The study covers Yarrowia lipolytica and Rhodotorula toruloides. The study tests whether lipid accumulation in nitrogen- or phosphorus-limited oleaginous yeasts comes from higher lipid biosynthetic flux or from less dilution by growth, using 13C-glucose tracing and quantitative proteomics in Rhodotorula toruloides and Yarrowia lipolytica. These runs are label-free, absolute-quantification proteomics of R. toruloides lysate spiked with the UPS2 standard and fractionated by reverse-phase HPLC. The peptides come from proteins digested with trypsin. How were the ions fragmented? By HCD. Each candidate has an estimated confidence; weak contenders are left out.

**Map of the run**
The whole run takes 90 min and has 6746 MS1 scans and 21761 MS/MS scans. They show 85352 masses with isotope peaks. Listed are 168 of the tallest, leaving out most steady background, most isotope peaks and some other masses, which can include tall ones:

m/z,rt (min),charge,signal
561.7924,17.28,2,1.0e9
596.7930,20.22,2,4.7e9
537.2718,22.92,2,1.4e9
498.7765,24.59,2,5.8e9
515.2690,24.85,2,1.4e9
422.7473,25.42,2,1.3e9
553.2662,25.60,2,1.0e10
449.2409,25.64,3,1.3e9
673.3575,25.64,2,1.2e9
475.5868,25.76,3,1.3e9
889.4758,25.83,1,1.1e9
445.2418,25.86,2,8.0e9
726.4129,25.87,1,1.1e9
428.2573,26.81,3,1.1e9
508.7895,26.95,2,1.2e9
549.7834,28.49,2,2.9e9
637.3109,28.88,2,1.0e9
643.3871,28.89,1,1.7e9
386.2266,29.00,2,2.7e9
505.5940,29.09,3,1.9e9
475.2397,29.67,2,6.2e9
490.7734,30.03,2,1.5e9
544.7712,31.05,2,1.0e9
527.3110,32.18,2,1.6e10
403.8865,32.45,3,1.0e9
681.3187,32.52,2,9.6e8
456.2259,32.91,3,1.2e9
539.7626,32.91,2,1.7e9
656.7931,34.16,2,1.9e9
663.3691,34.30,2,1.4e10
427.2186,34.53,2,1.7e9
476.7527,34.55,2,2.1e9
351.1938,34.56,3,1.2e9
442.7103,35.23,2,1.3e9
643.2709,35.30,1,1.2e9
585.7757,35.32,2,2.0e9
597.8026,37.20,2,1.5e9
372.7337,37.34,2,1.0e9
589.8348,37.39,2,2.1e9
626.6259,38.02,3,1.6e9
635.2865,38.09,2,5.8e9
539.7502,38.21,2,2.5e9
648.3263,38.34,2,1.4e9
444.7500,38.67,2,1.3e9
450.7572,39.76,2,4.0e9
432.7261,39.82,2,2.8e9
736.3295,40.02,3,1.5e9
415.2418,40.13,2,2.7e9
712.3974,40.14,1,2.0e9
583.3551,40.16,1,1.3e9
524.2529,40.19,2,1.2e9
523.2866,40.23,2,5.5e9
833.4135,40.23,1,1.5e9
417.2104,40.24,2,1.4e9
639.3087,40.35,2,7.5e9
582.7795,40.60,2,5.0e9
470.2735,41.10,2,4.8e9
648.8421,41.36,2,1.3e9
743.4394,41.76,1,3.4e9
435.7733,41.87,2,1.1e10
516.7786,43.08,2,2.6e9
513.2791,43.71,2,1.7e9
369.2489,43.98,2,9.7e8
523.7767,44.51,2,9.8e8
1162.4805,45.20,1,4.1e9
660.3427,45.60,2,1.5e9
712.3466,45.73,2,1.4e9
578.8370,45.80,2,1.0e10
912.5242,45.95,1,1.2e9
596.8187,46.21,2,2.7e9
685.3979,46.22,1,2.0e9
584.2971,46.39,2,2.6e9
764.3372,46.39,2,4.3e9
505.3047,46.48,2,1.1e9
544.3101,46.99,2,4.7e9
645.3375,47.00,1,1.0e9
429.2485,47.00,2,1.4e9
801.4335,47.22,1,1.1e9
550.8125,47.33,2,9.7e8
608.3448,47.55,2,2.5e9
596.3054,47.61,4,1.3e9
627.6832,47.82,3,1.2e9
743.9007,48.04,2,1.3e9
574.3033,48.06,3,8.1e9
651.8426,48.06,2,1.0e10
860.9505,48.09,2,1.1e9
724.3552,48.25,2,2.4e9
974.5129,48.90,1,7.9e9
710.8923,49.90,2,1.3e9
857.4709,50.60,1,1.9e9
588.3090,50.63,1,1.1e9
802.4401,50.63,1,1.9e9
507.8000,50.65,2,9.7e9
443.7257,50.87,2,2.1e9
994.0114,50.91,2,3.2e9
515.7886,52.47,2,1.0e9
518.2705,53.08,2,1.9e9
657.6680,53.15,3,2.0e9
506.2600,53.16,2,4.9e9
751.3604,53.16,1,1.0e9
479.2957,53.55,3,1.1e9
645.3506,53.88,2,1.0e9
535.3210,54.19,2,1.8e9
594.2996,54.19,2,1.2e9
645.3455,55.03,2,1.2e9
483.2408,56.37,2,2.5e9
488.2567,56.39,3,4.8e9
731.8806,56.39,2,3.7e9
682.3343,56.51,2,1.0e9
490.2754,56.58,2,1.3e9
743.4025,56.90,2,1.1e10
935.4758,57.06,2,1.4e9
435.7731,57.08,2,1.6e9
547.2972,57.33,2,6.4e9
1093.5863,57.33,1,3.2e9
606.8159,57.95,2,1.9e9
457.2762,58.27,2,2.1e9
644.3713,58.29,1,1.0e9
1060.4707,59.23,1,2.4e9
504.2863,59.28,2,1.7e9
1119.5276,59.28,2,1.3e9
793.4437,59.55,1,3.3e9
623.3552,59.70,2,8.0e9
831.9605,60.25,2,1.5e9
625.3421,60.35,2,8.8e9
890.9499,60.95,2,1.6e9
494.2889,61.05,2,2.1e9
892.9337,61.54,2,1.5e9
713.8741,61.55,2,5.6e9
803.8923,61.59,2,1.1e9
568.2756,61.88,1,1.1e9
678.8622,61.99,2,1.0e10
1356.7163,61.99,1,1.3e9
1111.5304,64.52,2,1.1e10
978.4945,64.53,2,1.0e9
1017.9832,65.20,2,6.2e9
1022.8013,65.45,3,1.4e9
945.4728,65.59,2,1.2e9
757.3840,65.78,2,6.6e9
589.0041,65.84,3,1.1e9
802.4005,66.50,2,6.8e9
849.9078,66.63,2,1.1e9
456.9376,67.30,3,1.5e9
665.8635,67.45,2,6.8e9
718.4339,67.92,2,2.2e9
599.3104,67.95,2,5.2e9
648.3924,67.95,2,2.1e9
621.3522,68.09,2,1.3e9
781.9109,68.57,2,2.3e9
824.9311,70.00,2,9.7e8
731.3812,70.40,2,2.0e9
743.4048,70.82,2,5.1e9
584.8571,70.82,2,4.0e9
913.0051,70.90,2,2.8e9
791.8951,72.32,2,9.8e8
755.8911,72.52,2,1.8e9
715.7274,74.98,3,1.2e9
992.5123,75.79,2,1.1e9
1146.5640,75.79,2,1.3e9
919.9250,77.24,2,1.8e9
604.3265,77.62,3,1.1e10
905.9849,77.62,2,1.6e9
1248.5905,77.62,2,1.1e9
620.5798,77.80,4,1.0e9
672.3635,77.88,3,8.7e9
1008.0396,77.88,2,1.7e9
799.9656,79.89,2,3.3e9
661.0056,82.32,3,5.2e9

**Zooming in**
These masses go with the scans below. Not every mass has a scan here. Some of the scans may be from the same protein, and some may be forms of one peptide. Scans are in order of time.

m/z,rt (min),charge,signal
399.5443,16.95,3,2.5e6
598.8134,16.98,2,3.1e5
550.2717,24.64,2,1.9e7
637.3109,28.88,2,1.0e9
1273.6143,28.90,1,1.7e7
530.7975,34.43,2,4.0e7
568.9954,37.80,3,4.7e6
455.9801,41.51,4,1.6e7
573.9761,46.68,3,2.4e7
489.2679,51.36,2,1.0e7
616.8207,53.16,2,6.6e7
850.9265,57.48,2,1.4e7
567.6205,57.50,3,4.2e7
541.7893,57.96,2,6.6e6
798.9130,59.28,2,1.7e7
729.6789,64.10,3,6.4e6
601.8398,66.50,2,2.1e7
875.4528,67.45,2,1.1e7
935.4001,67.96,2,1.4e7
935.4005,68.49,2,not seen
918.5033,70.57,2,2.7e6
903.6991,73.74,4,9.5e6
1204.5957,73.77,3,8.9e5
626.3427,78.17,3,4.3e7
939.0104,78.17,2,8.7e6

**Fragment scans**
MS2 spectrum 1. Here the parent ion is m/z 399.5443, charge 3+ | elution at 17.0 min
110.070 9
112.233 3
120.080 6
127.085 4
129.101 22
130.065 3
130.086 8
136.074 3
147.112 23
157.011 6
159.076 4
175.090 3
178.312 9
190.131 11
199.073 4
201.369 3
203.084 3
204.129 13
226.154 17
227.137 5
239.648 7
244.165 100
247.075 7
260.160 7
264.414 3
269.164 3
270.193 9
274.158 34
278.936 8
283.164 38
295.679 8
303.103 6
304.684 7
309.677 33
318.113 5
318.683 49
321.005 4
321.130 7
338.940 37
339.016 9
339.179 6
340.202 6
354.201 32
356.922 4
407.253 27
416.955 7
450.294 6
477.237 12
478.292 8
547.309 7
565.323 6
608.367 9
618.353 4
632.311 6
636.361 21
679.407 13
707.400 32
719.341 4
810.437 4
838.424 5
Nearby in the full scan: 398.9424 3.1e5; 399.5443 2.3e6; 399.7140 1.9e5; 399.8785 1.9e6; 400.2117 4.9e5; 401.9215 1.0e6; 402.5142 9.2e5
Peptide call: RLHASAAMDPK (very high, 99%)
Explained peaks:
244.165	y2
318.683	b6^2
283.164	b5^2
274.158	b5-H2O^2
309.677	b6-H2O^2
354.201	b7^2
707.400	b7
407.253	b3
147.112	y1
129.101	y1-H2O
636.361	b6
226.154	y2-H2O
204.129	b3^2
477.237	b9^2
608.367	a6
270.193	b2
110.070	immonium H
478.292	b4
130.086	y1-NH3
547.309	b5-H2O
247.075	int MD
239.648	b4^2
565.323	b5
632.311	y6
450.294	a4
318.113	int AMD
227.137	y2-NH3
838.424	b8
810.437	a8
719.341	y7
618.353	b6-H2O
127.085	b2-NH3^2
159.076	int AS
175.090	int AM-CO
203.084	int AM

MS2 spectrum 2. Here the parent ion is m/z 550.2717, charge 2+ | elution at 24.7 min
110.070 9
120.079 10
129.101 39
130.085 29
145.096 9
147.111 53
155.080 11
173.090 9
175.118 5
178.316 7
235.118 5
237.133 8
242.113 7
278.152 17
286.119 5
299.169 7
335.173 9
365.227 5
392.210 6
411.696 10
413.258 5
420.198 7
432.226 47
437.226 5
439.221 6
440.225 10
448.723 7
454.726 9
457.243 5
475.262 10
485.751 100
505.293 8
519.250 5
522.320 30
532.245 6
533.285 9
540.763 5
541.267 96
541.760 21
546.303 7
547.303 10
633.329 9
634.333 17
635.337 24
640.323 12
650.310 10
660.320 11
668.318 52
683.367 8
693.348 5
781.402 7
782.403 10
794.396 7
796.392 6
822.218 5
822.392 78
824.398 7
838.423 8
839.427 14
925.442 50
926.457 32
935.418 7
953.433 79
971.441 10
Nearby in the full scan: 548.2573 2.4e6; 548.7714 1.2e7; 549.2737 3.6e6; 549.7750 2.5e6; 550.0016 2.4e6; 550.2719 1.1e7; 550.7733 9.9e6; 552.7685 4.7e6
Peptide call: EGPRPMPGMK (very high, 98%)
Explained peaks:
485.751	y9^2
541.267	p-H2O^2
953.433	b9
822.392	b8
147.111	y1
668.318	b6
925.442	a9
432.226	y4
129.101	y1-H2O
130.085	y1-NH3
541.760	p-NH3^2
278.152	y2
640.323	a6
155.080	int GP
660.320	y6
650.310	b6-H2O
440.225	b4
411.696	b8^2
335.173	y3
935.418	b9-H2O
448.723	y8-NH3^2
794.396	a8
457.243	y8^2
286.119	int MPG

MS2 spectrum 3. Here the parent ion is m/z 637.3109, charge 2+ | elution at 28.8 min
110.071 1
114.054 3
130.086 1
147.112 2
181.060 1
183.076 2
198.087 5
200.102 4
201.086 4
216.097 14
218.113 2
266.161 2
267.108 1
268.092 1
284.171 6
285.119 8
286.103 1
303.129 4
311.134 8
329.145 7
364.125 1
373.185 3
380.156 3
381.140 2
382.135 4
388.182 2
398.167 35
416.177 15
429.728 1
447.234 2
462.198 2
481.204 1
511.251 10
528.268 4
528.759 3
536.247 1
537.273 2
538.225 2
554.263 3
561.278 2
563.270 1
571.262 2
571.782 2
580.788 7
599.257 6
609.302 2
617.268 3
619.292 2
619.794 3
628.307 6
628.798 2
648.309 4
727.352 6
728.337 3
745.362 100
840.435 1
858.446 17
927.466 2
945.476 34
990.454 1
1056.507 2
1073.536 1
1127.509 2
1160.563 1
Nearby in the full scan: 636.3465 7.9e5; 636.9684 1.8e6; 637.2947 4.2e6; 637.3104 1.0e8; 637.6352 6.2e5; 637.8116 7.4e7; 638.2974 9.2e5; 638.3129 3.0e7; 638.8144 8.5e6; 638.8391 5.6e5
Peptide call: [Acetyl]-ASQSLPSNYHK (very high, 99%)
Explained peaks:
745.362	y6
398.167	b4-H2O
945.476	y8
858.446	y7
416.177	b4
216.097	int SQ
511.251	b5-H2O
285.119	int SQS-H2O
311.134	b3-H2O
329.145	b3
580.788	y10^2
628.307	p-H2O^2
284.171	y2
599.257	int PSNYH
727.352	y6-H2O
198.087	int SQ-H2O
303.129	int SQS
648.309	y5
201.086	b2
528.268	y9-H2O^2
528.759	y9-NH3^2
373.185	y6^2
114.054	b1
728.337	y6-NH3
447.234	y3
1056.507	y9-NH3
147.112	y1
628.798	p-NH3^2
266.161	y2-H2O
537.273	y9^2
561.278	y4
183.076	b2-H2O
927.466	y8-H2O
1127.509	b10
462.198	int PSNY
571.782	y10-H2O^2
388.182	a4
110.071	immonium H
1073.536	y9
840.435	y7-H2O
990.454	b9
1160.563	y10
130.086	y1-NH3
429.728	y7^2

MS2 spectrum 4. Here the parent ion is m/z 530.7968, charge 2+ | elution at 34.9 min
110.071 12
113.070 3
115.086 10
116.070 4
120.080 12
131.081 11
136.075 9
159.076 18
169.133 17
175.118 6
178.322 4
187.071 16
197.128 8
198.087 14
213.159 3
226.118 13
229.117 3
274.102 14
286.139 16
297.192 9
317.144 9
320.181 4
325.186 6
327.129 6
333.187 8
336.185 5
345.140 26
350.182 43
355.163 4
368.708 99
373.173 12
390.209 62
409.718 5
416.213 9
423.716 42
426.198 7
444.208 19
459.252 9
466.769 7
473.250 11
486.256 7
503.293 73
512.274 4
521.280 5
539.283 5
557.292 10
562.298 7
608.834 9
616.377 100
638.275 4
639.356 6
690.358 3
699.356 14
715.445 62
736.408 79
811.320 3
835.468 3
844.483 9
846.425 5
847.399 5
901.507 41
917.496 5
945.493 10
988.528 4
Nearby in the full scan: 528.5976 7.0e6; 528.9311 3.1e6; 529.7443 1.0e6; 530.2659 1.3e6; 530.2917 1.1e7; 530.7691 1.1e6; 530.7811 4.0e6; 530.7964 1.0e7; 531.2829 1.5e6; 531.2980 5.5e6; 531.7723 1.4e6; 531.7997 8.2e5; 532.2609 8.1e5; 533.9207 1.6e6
Peptide call: ASGEVIIGGTR at M+1 (high, 90%)
Explained peaks:
616.377	y6
503.293	y5
715.445	y7
390.209	y4
901.507	y9
345.140	b4
444.208	b5
159.076	b2
286.139	int GEV
187.071	int GE
198.087	b3-H2O
274.102	int SGE
373.173	int SGEV
131.081	a2
557.292	b6
416.213	a5
844.483	y8
317.144	a4
333.187	y3
426.198	b5-H2O
486.256	y10-NH3^2
175.118	y1
327.129	b4-H2O
539.283	b6-H2O
229.117	int EV
213.159	int VI

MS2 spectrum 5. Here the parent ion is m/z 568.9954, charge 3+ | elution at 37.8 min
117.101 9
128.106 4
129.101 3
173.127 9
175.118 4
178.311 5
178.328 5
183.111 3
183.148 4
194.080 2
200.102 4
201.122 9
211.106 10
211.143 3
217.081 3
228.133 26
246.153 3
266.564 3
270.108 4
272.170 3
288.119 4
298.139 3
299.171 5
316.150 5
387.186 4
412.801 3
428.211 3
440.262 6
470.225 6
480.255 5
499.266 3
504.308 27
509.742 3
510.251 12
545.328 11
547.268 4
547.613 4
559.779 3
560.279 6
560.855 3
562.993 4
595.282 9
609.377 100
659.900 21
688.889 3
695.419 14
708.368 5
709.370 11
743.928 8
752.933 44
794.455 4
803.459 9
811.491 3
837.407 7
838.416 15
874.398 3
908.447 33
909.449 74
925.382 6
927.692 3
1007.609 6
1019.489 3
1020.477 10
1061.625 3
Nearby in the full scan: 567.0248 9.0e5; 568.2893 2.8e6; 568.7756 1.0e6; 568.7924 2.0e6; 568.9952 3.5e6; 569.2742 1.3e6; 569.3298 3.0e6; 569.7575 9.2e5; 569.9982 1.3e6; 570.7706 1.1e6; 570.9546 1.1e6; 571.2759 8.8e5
Peptide call: VTDATPIPVPGTRPRK (very high, 99%)
Explained peaks:
609.377	y11^2
752.933	y14^2
504.308	y9^2
659.900	y12^2
695.419	y13^2
803.459	y15^2
201.122	b2
173.127	a2
743.928	y14-H2O^2
1007.609	y9
470.225	b5-H2O
316.150	b3
183.148	int PI-CO
562.993	p-H2O^3
288.119	int TDA
270.108	int TDA-H2O
387.186	b4
794.455	y7-NH3
211.143	int PI
298.139	b3-H2O
560.855	y10^2
183.111	b2-H2O
217.081	int TD
811.491	y7
129.101	y1-H2O

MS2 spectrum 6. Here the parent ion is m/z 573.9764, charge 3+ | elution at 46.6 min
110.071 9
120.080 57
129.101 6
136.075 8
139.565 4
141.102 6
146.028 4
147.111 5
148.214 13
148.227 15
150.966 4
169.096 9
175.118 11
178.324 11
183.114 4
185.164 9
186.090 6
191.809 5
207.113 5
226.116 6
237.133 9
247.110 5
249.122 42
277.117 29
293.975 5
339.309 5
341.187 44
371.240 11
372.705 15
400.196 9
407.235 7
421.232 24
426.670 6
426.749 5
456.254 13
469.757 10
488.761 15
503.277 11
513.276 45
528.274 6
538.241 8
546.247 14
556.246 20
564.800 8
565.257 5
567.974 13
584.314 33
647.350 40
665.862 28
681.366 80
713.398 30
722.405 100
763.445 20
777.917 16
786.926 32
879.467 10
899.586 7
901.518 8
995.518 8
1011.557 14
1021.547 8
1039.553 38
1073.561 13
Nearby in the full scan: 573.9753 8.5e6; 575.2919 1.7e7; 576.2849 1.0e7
Peptide call: FELTRPPPTPAGPSPR (very high, 99%)
Explained peaks:
722.405	y14^2
681.366	y7
120.080	immonium F
513.276	y5
341.187	y7^2
249.122	a2
647.350	b5
1039.553	b9
584.314	y6
786.926	y15^2
713.398	y14-H2O^2
277.117	b2
665.862	y13^2
421.232	b7^2
777.917	y15-H2O^2
372.705	b6^2
488.761	y10^2
1011.557	a9
456.254	y4
1073.561	y11
567.974	p-H2O^3
371.240	int LTR
175.118	y1
879.467	y9
469.757	b8^2
169.096	int PA
1021.547	b9-H2O
141.102	int PA-CO
226.116	int PAG

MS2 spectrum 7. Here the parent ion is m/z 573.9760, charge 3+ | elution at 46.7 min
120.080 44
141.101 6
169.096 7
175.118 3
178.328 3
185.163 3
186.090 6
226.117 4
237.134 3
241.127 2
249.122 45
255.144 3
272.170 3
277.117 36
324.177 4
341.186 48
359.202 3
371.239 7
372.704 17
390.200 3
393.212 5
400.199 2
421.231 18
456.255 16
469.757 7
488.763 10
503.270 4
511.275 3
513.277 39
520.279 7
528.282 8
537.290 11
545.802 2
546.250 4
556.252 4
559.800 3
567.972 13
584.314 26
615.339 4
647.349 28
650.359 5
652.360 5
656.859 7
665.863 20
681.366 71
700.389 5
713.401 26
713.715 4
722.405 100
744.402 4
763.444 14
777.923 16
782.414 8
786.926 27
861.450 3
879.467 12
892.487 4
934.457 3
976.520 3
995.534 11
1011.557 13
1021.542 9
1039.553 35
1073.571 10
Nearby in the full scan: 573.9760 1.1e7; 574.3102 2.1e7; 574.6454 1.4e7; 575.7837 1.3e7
Same precursor as scan 6 and at about the same time. Shared peaks include that scan's y7, y7^2, y9, y10^2, y11, y13^2, y14^2 and y15^2.
Peptide call: FELTRPPPTPAGPSPR (very high, 99%)
Explained peaks:
722.405	y14^2
681.366	y7
341.186	y7^2
249.122	a2
120.080	immonium F
513.277	y5
277.117	b2
1039.553	b9
647.349	b5
786.926	y15^2
584.314	y6
713.401	y14-H2O^2
665.863	y13^2
421.231	b7^2
372.704	b6^2
777.923	y15-H2O^2
456.255	y4
1011.557	a9
567.972	p-H2O^3
879.467	y9
537.290	y11^2
488.763	y10^2
1073.571	y11
1021.542	b9-H2O
782.414	y8
528.282	y11-H2O^2
520.279	b9^2
656.859	y13-H2O^2
371.239	int LTR
469.757	b8^2
169.096	int PA
141.101	int PA-CO
393.212	int PPPT
226.117	int PAG
324.177	b5^2
744.402	b6
615.339	y12^2
255.144	y2-NH3
390.200	b3
976.520	y10
175.118	y1
559.800	b10-H2O^2
272.170	y2
511.275	b9-H2O^2
359.202	y3
861.450	y9-H2O

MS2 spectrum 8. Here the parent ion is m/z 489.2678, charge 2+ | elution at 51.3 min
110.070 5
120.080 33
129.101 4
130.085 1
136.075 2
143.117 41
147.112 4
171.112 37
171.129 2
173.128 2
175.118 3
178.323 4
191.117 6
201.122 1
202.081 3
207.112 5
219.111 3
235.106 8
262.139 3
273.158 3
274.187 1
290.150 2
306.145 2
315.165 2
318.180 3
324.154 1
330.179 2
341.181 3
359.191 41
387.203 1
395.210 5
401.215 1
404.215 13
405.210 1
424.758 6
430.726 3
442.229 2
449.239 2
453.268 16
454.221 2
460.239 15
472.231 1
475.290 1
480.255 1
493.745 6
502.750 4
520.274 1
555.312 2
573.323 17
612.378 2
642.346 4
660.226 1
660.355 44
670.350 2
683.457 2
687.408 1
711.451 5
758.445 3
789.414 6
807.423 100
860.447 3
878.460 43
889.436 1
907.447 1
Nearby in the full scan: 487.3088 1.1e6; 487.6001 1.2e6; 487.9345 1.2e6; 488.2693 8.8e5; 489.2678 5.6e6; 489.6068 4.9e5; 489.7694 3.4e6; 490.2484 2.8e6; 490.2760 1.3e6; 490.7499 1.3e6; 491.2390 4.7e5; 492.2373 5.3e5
Peptide call: VAFSLTPDK (very high, 99%)
Explained peaks:
807.423	y7
660.355	y6
878.460	y8
143.117	a2
359.191	y3
171.112	b2
120.080	immonium F
573.323	y5
460.239	y4
404.215	y7^2
235.106	int FS
191.117	int AF-CO
789.414	y7-H2O
207.112	int FS-CO
395.210	y7-H2O^2
642.346	y6-H2O
147.112	y1
129.101	y1-H2O
860.447	y8-H2O
219.111	int AF
318.180	b3
341.181	y3-H2O
430.726	y8-H2O^2
262.139	y2
555.312	y5-H2O
449.239	int FSLT
173.128	int SL-CO
442.229	y4-H2O
306.145	int AFS
405.210	b4
387.203	b4-H2O
201.122	int SL
130.085	y1-NH3

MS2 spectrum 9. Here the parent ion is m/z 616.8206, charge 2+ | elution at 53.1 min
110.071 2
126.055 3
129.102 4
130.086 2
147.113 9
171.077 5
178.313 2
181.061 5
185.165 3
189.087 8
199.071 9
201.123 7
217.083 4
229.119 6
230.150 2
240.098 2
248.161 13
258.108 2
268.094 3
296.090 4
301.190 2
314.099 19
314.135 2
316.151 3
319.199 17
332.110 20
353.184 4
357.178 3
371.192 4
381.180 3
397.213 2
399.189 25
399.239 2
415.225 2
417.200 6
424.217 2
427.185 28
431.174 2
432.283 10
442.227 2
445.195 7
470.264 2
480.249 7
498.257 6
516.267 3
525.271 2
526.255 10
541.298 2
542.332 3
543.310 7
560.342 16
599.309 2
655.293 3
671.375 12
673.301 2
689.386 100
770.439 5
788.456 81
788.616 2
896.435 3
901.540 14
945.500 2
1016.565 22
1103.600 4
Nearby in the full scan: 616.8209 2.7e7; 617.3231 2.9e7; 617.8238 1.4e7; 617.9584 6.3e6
Peptide call: ESDLVEQLATK (very high, 99%)
Explained peaks:
689.386	y6
788.456	y7
427.185	b4-H2O
1016.565	y9
332.110	b3
314.099	b3-H2O
319.199	y3
560.342	y5
901.540	y8
248.161	y2
671.375	y6-H2O
432.283	y4
526.255	b5-H2O
147.113	y1
199.071	b2-H2O
189.087	a2
445.195	b4
543.310	y5-NH3
201.123	int DL-CO
229.119	int DL
417.200	a4
770.439	y7-H2O
217.083	b2
1103.600	y10
129.102	y1-H2O
371.192	int EQL
353.184	int EQL-H2O
655.293	b6-H2O
357.178	int VEQ
316.151	int SDL
542.332	y5-H2O
896.435	b8-H2O
230.150	y2-H2O
470.264	int LVEQ
130.086	y1-NH3
258.108	int EQ
301.190	y3-H2O
673.301	b6
240.098	int EQ-H2O

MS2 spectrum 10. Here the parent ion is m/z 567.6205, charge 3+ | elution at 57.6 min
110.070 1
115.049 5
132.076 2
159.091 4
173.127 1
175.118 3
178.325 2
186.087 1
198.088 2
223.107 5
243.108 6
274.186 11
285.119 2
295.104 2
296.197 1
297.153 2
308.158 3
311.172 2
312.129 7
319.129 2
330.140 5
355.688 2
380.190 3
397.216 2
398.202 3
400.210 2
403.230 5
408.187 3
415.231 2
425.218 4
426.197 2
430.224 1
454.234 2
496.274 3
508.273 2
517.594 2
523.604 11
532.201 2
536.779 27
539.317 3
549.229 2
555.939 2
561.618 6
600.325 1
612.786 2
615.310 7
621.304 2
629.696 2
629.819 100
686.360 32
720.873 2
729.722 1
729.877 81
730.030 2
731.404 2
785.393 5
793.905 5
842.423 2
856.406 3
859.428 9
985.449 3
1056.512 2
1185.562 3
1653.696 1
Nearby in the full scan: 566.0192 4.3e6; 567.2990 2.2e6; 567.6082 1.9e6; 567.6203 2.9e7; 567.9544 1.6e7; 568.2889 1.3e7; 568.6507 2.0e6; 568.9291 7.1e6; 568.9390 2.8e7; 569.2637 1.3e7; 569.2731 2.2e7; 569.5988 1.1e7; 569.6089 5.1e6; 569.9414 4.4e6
Peptide call: GGQSIWGRPFPDEVR (very high, 99%)
Explained peaks:
629.819	y10^2
729.877	y12^2
686.360	y11^2
536.779	y9^2
274.186	y2
859.428	y7
312.129	b4-H2O
615.310	y5
561.618	p-H2O^3
243.108	b3
115.049	b2
403.230	y3
793.905	y13^2
785.393	y13-NH3^2
330.140	b4
159.091	immonium W
425.218	b5-H2O
175.118	y1
308.158	y5^2
720.873	y12-H2O^2
508.273	y8^2
400.210	int WGR
621.304	y10-NH3^2
842.423	b8
426.197	b5-NH3
186.087	int GQ

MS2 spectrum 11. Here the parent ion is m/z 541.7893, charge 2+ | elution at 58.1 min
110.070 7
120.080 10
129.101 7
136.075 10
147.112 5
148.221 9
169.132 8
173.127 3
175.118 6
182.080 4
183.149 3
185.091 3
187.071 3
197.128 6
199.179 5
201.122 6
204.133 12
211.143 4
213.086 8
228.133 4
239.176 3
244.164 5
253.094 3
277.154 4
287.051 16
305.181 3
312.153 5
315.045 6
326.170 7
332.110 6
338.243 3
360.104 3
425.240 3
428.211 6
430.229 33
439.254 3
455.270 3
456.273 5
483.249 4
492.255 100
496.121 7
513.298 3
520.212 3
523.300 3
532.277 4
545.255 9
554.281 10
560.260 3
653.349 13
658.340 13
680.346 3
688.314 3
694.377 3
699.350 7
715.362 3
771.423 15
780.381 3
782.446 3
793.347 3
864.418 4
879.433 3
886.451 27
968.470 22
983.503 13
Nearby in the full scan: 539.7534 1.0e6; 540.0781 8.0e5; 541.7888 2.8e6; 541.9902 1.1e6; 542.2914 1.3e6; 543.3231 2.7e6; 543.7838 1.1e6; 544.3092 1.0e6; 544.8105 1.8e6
Peptide call: VPDLLDPEGK (very high, 99%)
Explained peaks:
492.255	y9^2
430.229	y4
886.451	y8
771.423	y7
653.349	b6
983.503	y9
658.340	y6
204.133	y2
554.281	int PDLLD
545.255	y5
169.132	a2
213.086	int PD
326.170	int PDL
129.101	y1-H2O
197.128	b2
147.112	y1
312.153	b3
483.249	y9-H2O^2
425.240	b4
187.071	int EG
185.091	int PD-CO
439.254	int PDLL

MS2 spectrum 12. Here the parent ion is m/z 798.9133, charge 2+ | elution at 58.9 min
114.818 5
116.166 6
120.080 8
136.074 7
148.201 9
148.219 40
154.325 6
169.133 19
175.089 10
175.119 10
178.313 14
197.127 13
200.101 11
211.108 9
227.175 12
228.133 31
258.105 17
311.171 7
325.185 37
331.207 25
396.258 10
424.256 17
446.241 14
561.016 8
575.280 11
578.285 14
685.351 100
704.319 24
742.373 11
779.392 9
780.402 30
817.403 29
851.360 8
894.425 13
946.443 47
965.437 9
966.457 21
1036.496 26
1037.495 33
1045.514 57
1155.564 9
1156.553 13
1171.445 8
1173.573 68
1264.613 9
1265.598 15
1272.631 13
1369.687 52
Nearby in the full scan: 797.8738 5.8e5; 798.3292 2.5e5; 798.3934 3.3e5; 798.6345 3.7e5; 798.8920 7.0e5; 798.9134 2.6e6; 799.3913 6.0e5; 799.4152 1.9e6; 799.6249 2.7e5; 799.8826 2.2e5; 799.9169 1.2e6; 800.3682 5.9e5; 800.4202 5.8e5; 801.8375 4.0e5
Peptide call: INPVQVELEEDGVR (very high, 99%)
Explained peaks:
685.351	y12^2
1173.573	y10
1045.514	y9
1369.687	y12
946.443	y8
325.185	b3
228.133	b2
817.403	y7
331.207	y3
704.319	y6
169.133	int PV-CO
424.256	b4
446.241	y4
578.285	y10-H2O^2
1156.553	y10-NH3
1272.631	y11
197.127	int PV
742.373	y13^2
575.280	y5
396.258	a4
175.119	y1
1155.564	y10-H2O
211.108	b2-NH3
311.171	int NPV

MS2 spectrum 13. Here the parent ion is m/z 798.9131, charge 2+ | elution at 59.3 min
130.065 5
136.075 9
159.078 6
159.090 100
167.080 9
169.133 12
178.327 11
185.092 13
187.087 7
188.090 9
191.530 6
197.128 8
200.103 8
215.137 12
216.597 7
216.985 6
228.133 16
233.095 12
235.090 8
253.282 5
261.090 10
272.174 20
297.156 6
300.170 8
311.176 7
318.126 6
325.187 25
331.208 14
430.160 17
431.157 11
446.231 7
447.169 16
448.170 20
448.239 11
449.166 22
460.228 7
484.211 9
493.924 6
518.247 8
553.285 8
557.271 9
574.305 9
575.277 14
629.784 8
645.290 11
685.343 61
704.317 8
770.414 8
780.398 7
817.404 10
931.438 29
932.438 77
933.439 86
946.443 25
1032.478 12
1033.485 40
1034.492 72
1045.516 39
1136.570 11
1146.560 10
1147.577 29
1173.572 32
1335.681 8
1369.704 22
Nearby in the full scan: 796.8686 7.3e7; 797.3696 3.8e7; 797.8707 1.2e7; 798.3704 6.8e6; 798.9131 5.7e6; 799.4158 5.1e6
Same precursor as scan 12 and at about the same time. Recurring here: that scan's y5, y6, y7, y8, y9, y10, y12 and y12^2.
Peptide call: INPVQVELEEDGVR (very high, 99%)
Explained peaks:
685.343	y12^2
1045.516	y9
1173.572	y10
946.443	y8
325.187	b3
1369.704	y12
228.133	b2
331.208	y3
575.277	y5
817.404	y7
557.271	y5-H2O
704.317	y6
446.231	y4

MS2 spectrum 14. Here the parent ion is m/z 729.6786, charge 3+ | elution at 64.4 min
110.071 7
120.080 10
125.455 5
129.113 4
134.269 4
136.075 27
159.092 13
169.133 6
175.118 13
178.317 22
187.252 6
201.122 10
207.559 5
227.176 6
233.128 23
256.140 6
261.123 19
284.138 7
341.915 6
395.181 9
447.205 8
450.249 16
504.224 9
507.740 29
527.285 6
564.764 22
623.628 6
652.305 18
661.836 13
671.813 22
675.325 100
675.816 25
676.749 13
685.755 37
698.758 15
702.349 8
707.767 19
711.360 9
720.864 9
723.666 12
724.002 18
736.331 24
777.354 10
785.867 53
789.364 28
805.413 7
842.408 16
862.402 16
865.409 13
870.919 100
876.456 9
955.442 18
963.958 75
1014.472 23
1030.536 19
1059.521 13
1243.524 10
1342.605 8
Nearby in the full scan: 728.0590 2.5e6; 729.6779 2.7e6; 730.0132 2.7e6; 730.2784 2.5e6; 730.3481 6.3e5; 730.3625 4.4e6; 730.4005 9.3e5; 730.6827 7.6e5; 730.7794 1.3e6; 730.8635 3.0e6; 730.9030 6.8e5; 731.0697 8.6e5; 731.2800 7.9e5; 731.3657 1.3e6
Peptide call: YPWGIVEVDNPQHSDFQR (very high, 99%)
Explained peaks:
675.325	y17^3
870.919	y15^2
963.958	y16^2
785.867	y13^2
507.740	y8^2
789.364	y6
136.075	immonium Y
736.331	y12^2
233.128	a2
1014.472	y8
671.813	y11^2
564.764	y9^2
261.123	b2
652.305	y5
724.002	p-NH3^3
955.442	y16-NH3^2
862.402	y15-NH3^2
450.249	y3
842.408	y14^2
175.118	y1
159.092	immonium W
1059.521	b9
723.666	p-H2O^3
1243.524	y10
777.354	y13-NH3^2
120.080	immonium F
395.181	y6^2
504.224	b4
447.205	b3
1342.605	y11
284.138	int PW
110.071	immonium H
129.113	immonium R

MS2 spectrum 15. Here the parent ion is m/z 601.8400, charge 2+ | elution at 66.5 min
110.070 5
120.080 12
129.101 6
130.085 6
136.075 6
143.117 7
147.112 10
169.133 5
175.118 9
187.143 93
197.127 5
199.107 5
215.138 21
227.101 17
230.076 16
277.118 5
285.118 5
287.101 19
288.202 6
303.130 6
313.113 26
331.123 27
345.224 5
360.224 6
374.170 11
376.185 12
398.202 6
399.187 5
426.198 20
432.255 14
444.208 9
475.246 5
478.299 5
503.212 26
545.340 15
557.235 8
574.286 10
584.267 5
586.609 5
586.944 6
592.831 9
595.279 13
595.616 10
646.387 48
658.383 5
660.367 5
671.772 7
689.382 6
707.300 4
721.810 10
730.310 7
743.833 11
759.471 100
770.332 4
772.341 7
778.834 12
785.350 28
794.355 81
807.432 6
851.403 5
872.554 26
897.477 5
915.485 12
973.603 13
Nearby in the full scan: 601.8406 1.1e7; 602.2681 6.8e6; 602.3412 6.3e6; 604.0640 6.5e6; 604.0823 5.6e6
Peptide call: N[Deamidated]NTILTLSAVR (low, 60%); else NN[Deamidated]TILTLSAVR (low, 40%)
The peaks do not settle the modification site.
Explained peaks, taking the likeliest candidate:
759.471	y7
646.387	y6
331.123	b3
872.554	y8
313.113	b3-H2O
426.198	b4-H2O
230.076	b2
545.340	y5
432.255	y4
973.603	y9
175.118	y1
444.208	b4
592.831	p-H2O^2
303.130	a3
345.224	y3
478.299	y9-H2O^2

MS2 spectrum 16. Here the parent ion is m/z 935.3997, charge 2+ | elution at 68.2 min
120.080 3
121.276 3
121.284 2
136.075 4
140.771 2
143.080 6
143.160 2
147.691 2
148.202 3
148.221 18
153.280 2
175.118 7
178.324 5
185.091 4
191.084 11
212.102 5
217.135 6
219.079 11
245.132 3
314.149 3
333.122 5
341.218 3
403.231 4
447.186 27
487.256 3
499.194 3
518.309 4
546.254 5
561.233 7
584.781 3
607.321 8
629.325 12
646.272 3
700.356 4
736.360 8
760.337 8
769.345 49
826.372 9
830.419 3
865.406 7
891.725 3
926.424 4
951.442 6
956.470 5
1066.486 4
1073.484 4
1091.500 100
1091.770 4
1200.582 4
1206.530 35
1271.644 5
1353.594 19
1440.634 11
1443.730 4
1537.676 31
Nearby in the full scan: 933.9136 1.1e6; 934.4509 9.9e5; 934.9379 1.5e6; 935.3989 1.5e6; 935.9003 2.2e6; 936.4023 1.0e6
Peptide call: SMNPSFDPEEEGFLDR (very high, 99%)
Explained peaks:
1091.500	y9
769.345	y13^2
1206.530	y10
1537.676	y13
447.186	int PSFD
1353.594	y11
191.084	a2
219.079	b2
1440.634	y12
826.372	y14^2
736.360	y6
607.321	y5
760.337	y13-H2O^2
865.406	y7
175.118	y1
212.102	int NP
333.122	b3
546.254	y9^2
185.091	int PS
403.231	y3
1073.484	y9-H2O
120.080	immonium F
646.272	b6-H2O
499.194	b5-H2O

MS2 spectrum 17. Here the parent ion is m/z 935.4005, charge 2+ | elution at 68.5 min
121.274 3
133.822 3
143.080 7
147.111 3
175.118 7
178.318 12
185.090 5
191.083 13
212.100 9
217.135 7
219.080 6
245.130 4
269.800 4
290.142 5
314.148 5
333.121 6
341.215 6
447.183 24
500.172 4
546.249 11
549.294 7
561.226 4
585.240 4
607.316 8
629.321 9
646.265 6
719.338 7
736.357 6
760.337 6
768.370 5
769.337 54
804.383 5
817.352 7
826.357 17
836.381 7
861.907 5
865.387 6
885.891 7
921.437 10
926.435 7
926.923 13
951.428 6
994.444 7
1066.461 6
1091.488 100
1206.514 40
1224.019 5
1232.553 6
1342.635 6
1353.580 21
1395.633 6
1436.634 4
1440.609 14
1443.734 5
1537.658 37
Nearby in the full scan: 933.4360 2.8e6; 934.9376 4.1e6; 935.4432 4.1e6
The same precursor as scan 16 and at about the same time. The peaks in common include that scan's y9, y9^2, y10, y11, y12, y13, y13^2 and y14^2.
Peptide call: SMNPSFDPEEEGFLDR (very high, 99%)
Explained peaks:
1091.488	y9
769.337	y13^2
1206.514	y10
1537.658	y13
447.183	int PSFD
1353.580	y11
826.357	y14^2
1440.609	y12
191.083	a2
546.249	y9^2
212.100	int NP
607.316	y5
719.338	y6-NH3
175.118	y1
994.444	y8
817.352	y14-H2O^2
865.387	y7
646.265	b6-H2O
219.080	b2
760.337	y13-H2O^2
736.357	y6
333.121	b3
290.142	y2
185.090	int PS
500.172	b5-NH3

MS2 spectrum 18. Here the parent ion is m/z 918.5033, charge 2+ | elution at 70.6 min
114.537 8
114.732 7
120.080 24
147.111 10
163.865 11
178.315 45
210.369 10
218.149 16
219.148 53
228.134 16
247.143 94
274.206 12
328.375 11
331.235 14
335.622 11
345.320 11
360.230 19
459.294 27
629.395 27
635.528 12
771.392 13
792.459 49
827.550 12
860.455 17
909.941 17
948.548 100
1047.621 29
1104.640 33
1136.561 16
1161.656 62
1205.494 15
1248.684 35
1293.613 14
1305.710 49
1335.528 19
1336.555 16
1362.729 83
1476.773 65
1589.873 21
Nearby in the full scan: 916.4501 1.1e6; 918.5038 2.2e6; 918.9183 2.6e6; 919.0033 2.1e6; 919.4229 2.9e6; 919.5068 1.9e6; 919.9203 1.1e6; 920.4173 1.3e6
Peptide call: VFINGGSGGVGVYAVQLAK (very high, 99%)
Explained peaks:
948.548	y9
247.143	b2
1362.729	y15
1476.773	y16
1161.656	y12
219.148	a2
1305.710	y14
792.459	y7
1248.684	y13
1104.640	y11
1047.621	y10
629.395	y6
459.294	y4
120.080	immonium F
1589.873	y17
360.230	b3
860.455	y18-NH3^2
228.134	int IN
218.149	y2
331.235	y3
147.111	y1

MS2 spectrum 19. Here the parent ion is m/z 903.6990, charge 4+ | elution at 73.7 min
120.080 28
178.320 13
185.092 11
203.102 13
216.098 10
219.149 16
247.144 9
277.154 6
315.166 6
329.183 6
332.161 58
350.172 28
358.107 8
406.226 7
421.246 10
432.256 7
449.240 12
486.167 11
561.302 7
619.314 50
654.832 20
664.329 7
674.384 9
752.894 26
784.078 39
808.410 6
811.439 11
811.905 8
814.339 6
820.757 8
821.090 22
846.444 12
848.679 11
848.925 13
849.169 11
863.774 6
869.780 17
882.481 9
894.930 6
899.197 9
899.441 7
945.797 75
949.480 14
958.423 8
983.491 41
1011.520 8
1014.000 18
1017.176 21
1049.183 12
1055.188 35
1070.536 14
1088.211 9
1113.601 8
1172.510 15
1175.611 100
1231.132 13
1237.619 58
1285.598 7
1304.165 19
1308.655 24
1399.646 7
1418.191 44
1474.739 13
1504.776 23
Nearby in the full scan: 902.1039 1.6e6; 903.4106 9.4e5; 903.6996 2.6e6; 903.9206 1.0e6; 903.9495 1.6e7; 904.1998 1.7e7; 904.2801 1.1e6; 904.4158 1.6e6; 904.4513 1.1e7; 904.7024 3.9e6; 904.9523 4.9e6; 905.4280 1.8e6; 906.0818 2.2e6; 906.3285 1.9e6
Peptide call: TTFVNTLC[Nethylmaleimide]EQPLIEHQQPVAPEEAHLESGIR (very high, 99%)
Explained peaks:
1175.611	y21^2
945.797	y24^3
332.161	b3-H2O
1237.619	y11
619.314	y11^2
1418.191	y24^2
983.491	y25^3
784.078	y21^3
1055.188	y27^3
120.080	immonium F
350.172	b3
752.894	y14^2
1308.655	y12
1504.776	y14
1017.176	y26^3
654.832	y12^2
1304.165	y23^2
1014.000	y18^2
869.780	y23^3
219.149	int FV-CO
949.480	y17^2
1070.536	y19^2
203.102	b2
1474.739	y25^2
1231.132	y22-NH3^2
449.240	b4
185.092	b2-H2O
811.439	y7
486.167	int C[Nethylmaleimide]EQ
216.098	int NT
421.246	a4
674.384	y6
882.481	y8
899.197	p-H2O^4
1088.211	y28^3
247.144	int FV
1011.520	y9
358.107	int C[Nethylmaleimide]E
406.226	y7^2
432.256	y4
561.302	y5
664.329	b6
899.441	p-NH3^4
315.166	int VNT
808.410	y15-NH3^2
329.183	y6-NH3^2

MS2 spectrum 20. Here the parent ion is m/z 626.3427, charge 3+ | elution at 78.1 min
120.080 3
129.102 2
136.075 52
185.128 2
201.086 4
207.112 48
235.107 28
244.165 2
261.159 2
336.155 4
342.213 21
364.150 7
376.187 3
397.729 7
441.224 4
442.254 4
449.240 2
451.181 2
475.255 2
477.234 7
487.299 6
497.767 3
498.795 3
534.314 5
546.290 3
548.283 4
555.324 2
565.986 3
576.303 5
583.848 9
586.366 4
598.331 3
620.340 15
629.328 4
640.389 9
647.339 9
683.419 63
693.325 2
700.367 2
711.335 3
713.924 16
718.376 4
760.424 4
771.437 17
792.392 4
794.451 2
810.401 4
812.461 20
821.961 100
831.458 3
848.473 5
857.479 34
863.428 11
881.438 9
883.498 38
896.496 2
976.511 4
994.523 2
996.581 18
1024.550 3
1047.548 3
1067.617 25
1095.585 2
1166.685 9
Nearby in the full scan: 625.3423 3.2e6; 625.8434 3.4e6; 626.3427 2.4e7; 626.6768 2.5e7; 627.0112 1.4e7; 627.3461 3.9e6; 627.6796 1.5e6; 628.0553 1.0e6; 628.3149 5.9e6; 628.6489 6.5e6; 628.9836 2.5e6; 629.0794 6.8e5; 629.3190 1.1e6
Peptide call: YATDFLVAIAEPVSRPK (very high, 99%)
Explained peaks:
821.961	y15^2
683.419	y6
136.075	immonium Y
207.112	a2
883.498	y8
857.479	y16^2
235.107	b2
1067.617	y10
342.213	y6^2
812.461	y7
996.581	y9
771.437	y14^2
713.924	y13^2
620.340	p-H2O^3
863.428	b8-H2O
583.848	y11^2
1166.685	y11
881.438	b8
640.389	y12^2
397.729	y7-H2O^2
364.150	int TDF
477.234	int TDFL
487.299	y4
534.314	y10^2
848.473	y16-H2O^2
976.511	b9-H2O
586.366	y5
442.254	y8^2
810.401	b7
201.086	int AE
336.155	b3
792.392	b7-H2O
711.335	b6
120.080	immonium F
376.187	int DFL
498.795	y9^2
1047.548	b10-H2O
244.165	y2
794.451	y7-H2O
451.181	b4
994.523	b9
693.325	b6-H2O
129.102	y1-H2O
261.159	int FL
185.128	int AI
475.255	int DFLV

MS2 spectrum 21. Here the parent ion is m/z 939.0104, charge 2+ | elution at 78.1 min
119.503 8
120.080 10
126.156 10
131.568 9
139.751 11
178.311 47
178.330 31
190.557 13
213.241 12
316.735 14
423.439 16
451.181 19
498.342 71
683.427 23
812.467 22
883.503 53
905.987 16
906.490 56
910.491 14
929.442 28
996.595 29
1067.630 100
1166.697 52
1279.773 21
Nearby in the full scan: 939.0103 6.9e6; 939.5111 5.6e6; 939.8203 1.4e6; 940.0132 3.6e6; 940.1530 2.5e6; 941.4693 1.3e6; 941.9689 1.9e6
The same neutral mass as scan 20, at another charge and at about the same time. Shared peaks include scan 20's b4, y6, y7, y8, y9, y10 and y11.
Peptide call: YATDFLVAIAEPVSRPK (very high, 99%)
Explained peaks:
1067.630	y10
883.503	y8
1166.697	y11
996.595	y9
683.427	y6
812.467	y7
1279.773	y12
451.181	b4
120.080	immonium F

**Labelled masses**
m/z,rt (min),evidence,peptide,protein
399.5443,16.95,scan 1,RLHASAAMDPK,Uncharacterized protein (A0A0K3CDC8)
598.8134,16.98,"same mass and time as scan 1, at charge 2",RLHASAAMDPK,Uncharacterized protein (A0A0K3CDC8)
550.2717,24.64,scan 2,EGPRPMPGMK,DNA 3'-5' helicase (A0A0K3CDU2)
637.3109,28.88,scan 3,[Acetyl]-ASQSLPSNYHK,BY PROTMAP: gi|472581538|gb|EMS19272.1| monothiol glutaredoxin-5 [Rhodosporidium toruloides NP11] gi|647397009|emb|CDR39776.1| RHTO0S04e09208g1_1 [Rhodosporidium toruloides] (A0A0K3CBJ8)
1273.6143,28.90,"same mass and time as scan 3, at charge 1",[Acetyl]-ASQSLPSNYHK,BY PROTMAP: gi|472581538|gb|EMS19272.1| monothiol glutaredoxin-5 [Rhodosporidium toruloides NP11] gi|647397009|emb|CDR39776.1| RHTO0S04e09208g1_1 [Rhodosporidium toruloides] (A0A0K3CBJ8)
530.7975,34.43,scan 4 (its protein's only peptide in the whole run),ASGEVIIGGTR at M+1,FAD dependent oxidoreductase domain-containing protein (A0A2S9ZVS6) (rests on one peptide)
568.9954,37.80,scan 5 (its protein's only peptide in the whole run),VTDATPIPVPGTRPRK,BY PROTMAP: gi|472587901|gb|EMS25397.1| 37S ribosomal protein [Rhodosporidium toruloides NP11] gi|647401595|emb|CDR47950.1| RHTO0S15e04082g1_1 [Rhodosporidium toruloides] (A0A0K3CEH6) (rests on one peptide)
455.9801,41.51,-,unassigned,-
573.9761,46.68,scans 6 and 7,FELTRPPPTPAGPSPR,Uncharacterized protein (A0A0K3CDC8)
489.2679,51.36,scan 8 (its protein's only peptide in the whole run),VAFSLTPDK,Glutamine synthetase (A0A511KBE8) (rests on one peptide)
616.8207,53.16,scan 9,ESDLVEQLATK,RHTO0S13e04698g1_1 (A0A061BAQ0)
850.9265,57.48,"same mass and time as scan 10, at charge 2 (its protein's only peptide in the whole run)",GGQSIWGRPFPDEVR,Peptidyl-prolyl cis-trans isomerase (A0A2T0A572) (rests on one peptide)
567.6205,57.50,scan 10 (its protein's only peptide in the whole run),GGQSIWGRPFPDEVR,Peptidyl-prolyl cis-trans isomerase (A0A2T0A572) (rests on one peptide)
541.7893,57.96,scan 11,VPDLLDPEGK,DNA 3'-5' helicase (A0A0K3CDU2)
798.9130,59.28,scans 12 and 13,INPVQVELEEDGVR,GTP binding protein (A0A2T0A8A3)
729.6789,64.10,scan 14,YPWGIVEVDNPQHSDFQR,GTP binding protein (A0A2T0A8A3)
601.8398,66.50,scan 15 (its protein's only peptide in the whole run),N[Deamidated]NTILTLSAVR (site uncertain),BY PROTMAP: gi|472587901|gb|EMS25397.1| 37S ribosomal protein [Rhodosporidium toruloides NP11] gi|647401595|emb|CDR47950.1| RHTO0S15e04082g1_1 [Rhodosporidium toruloides] (A0A0K3CEH6) (rests on one peptide)
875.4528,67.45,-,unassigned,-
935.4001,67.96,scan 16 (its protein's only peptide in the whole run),SMNPSFDPEEEGFLDR,SGT1 protein-domain containing protein (A0A0K3CDW5) (rests on one peptide)
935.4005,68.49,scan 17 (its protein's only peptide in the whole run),SMNPSFDPEEEGFLDR,SGT1 protein-domain containing protein (A0A0K3CDW5) (rests on one peptide)
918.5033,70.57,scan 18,VFINGGSGGVGVYAVQLAK,RHTO0S13e04698g1_1 (A0A061BAQ0)
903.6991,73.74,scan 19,TTFVNTLC[Nethylmaleimide]EQPLIEHQQPVAPEEAHLESGIR,GTP binding protein (A0A2T0A8A3)
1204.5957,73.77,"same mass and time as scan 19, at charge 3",TTFVNTLC[Nethylmaleimide]EQPLIEHQQPVAPEEAHLESGIR,GTP binding protein (A0A2T0A8A3)
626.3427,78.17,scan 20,YATDFLVAIAEPVSRPK,DNA 3'-5' helicase (A0A0K3CDU2)
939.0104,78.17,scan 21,YATDFLVAIAEPVSRPK,DNA 3'-5' helicase (A0A0K3CDU2)

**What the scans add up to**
- Scans 1, 6 and 7: 2 peptides of Uncharacterized protein (FGENESH: predicted gene_4.187, A0A0K3CDC8). These scans cover residues 41-56 and 101-111 of its 334 residues.
- Scans 2, 11, 20 and 21: 3 peptides of DNA 3'-5' helicase (FGENESH: predicted gene_2.356, A0A0K3CDU2). These scans cover residues 251-267, 1397-1406 and 1437-1446 of its 1800 residues.
- Scans 5 and 15: 2 peptides of BY PROTMAP: gi|472587901|gb|EMS25397.1| 37S ribosomal protein [Rhodosporidium toruloides NP11] gi|647401595|emb|CDR47950.1| RHTO0S15e04082g1_1 [Rhodosporidium toruloides] (FGENESH: predicted gene_7.370, A0A0K3CEH6). These scans cover residues 116-126 and 238-253 of its 257 residues.
- Scans 9 and 18: 2 peptides of RHTO0S13e04698g1_1 (RHTO0S_13e04698g, A0A061BAQ0). These scans cover residues 160-178 and 209-219 of its 352 residues.
- Scans 12, 13, 14 and 19: 3 peptides of GTP binding protein (AAT19DRAFT_14601, A0A2T0A8A3). These scans cover residues 31-75 and 240-257 of its 407 residues.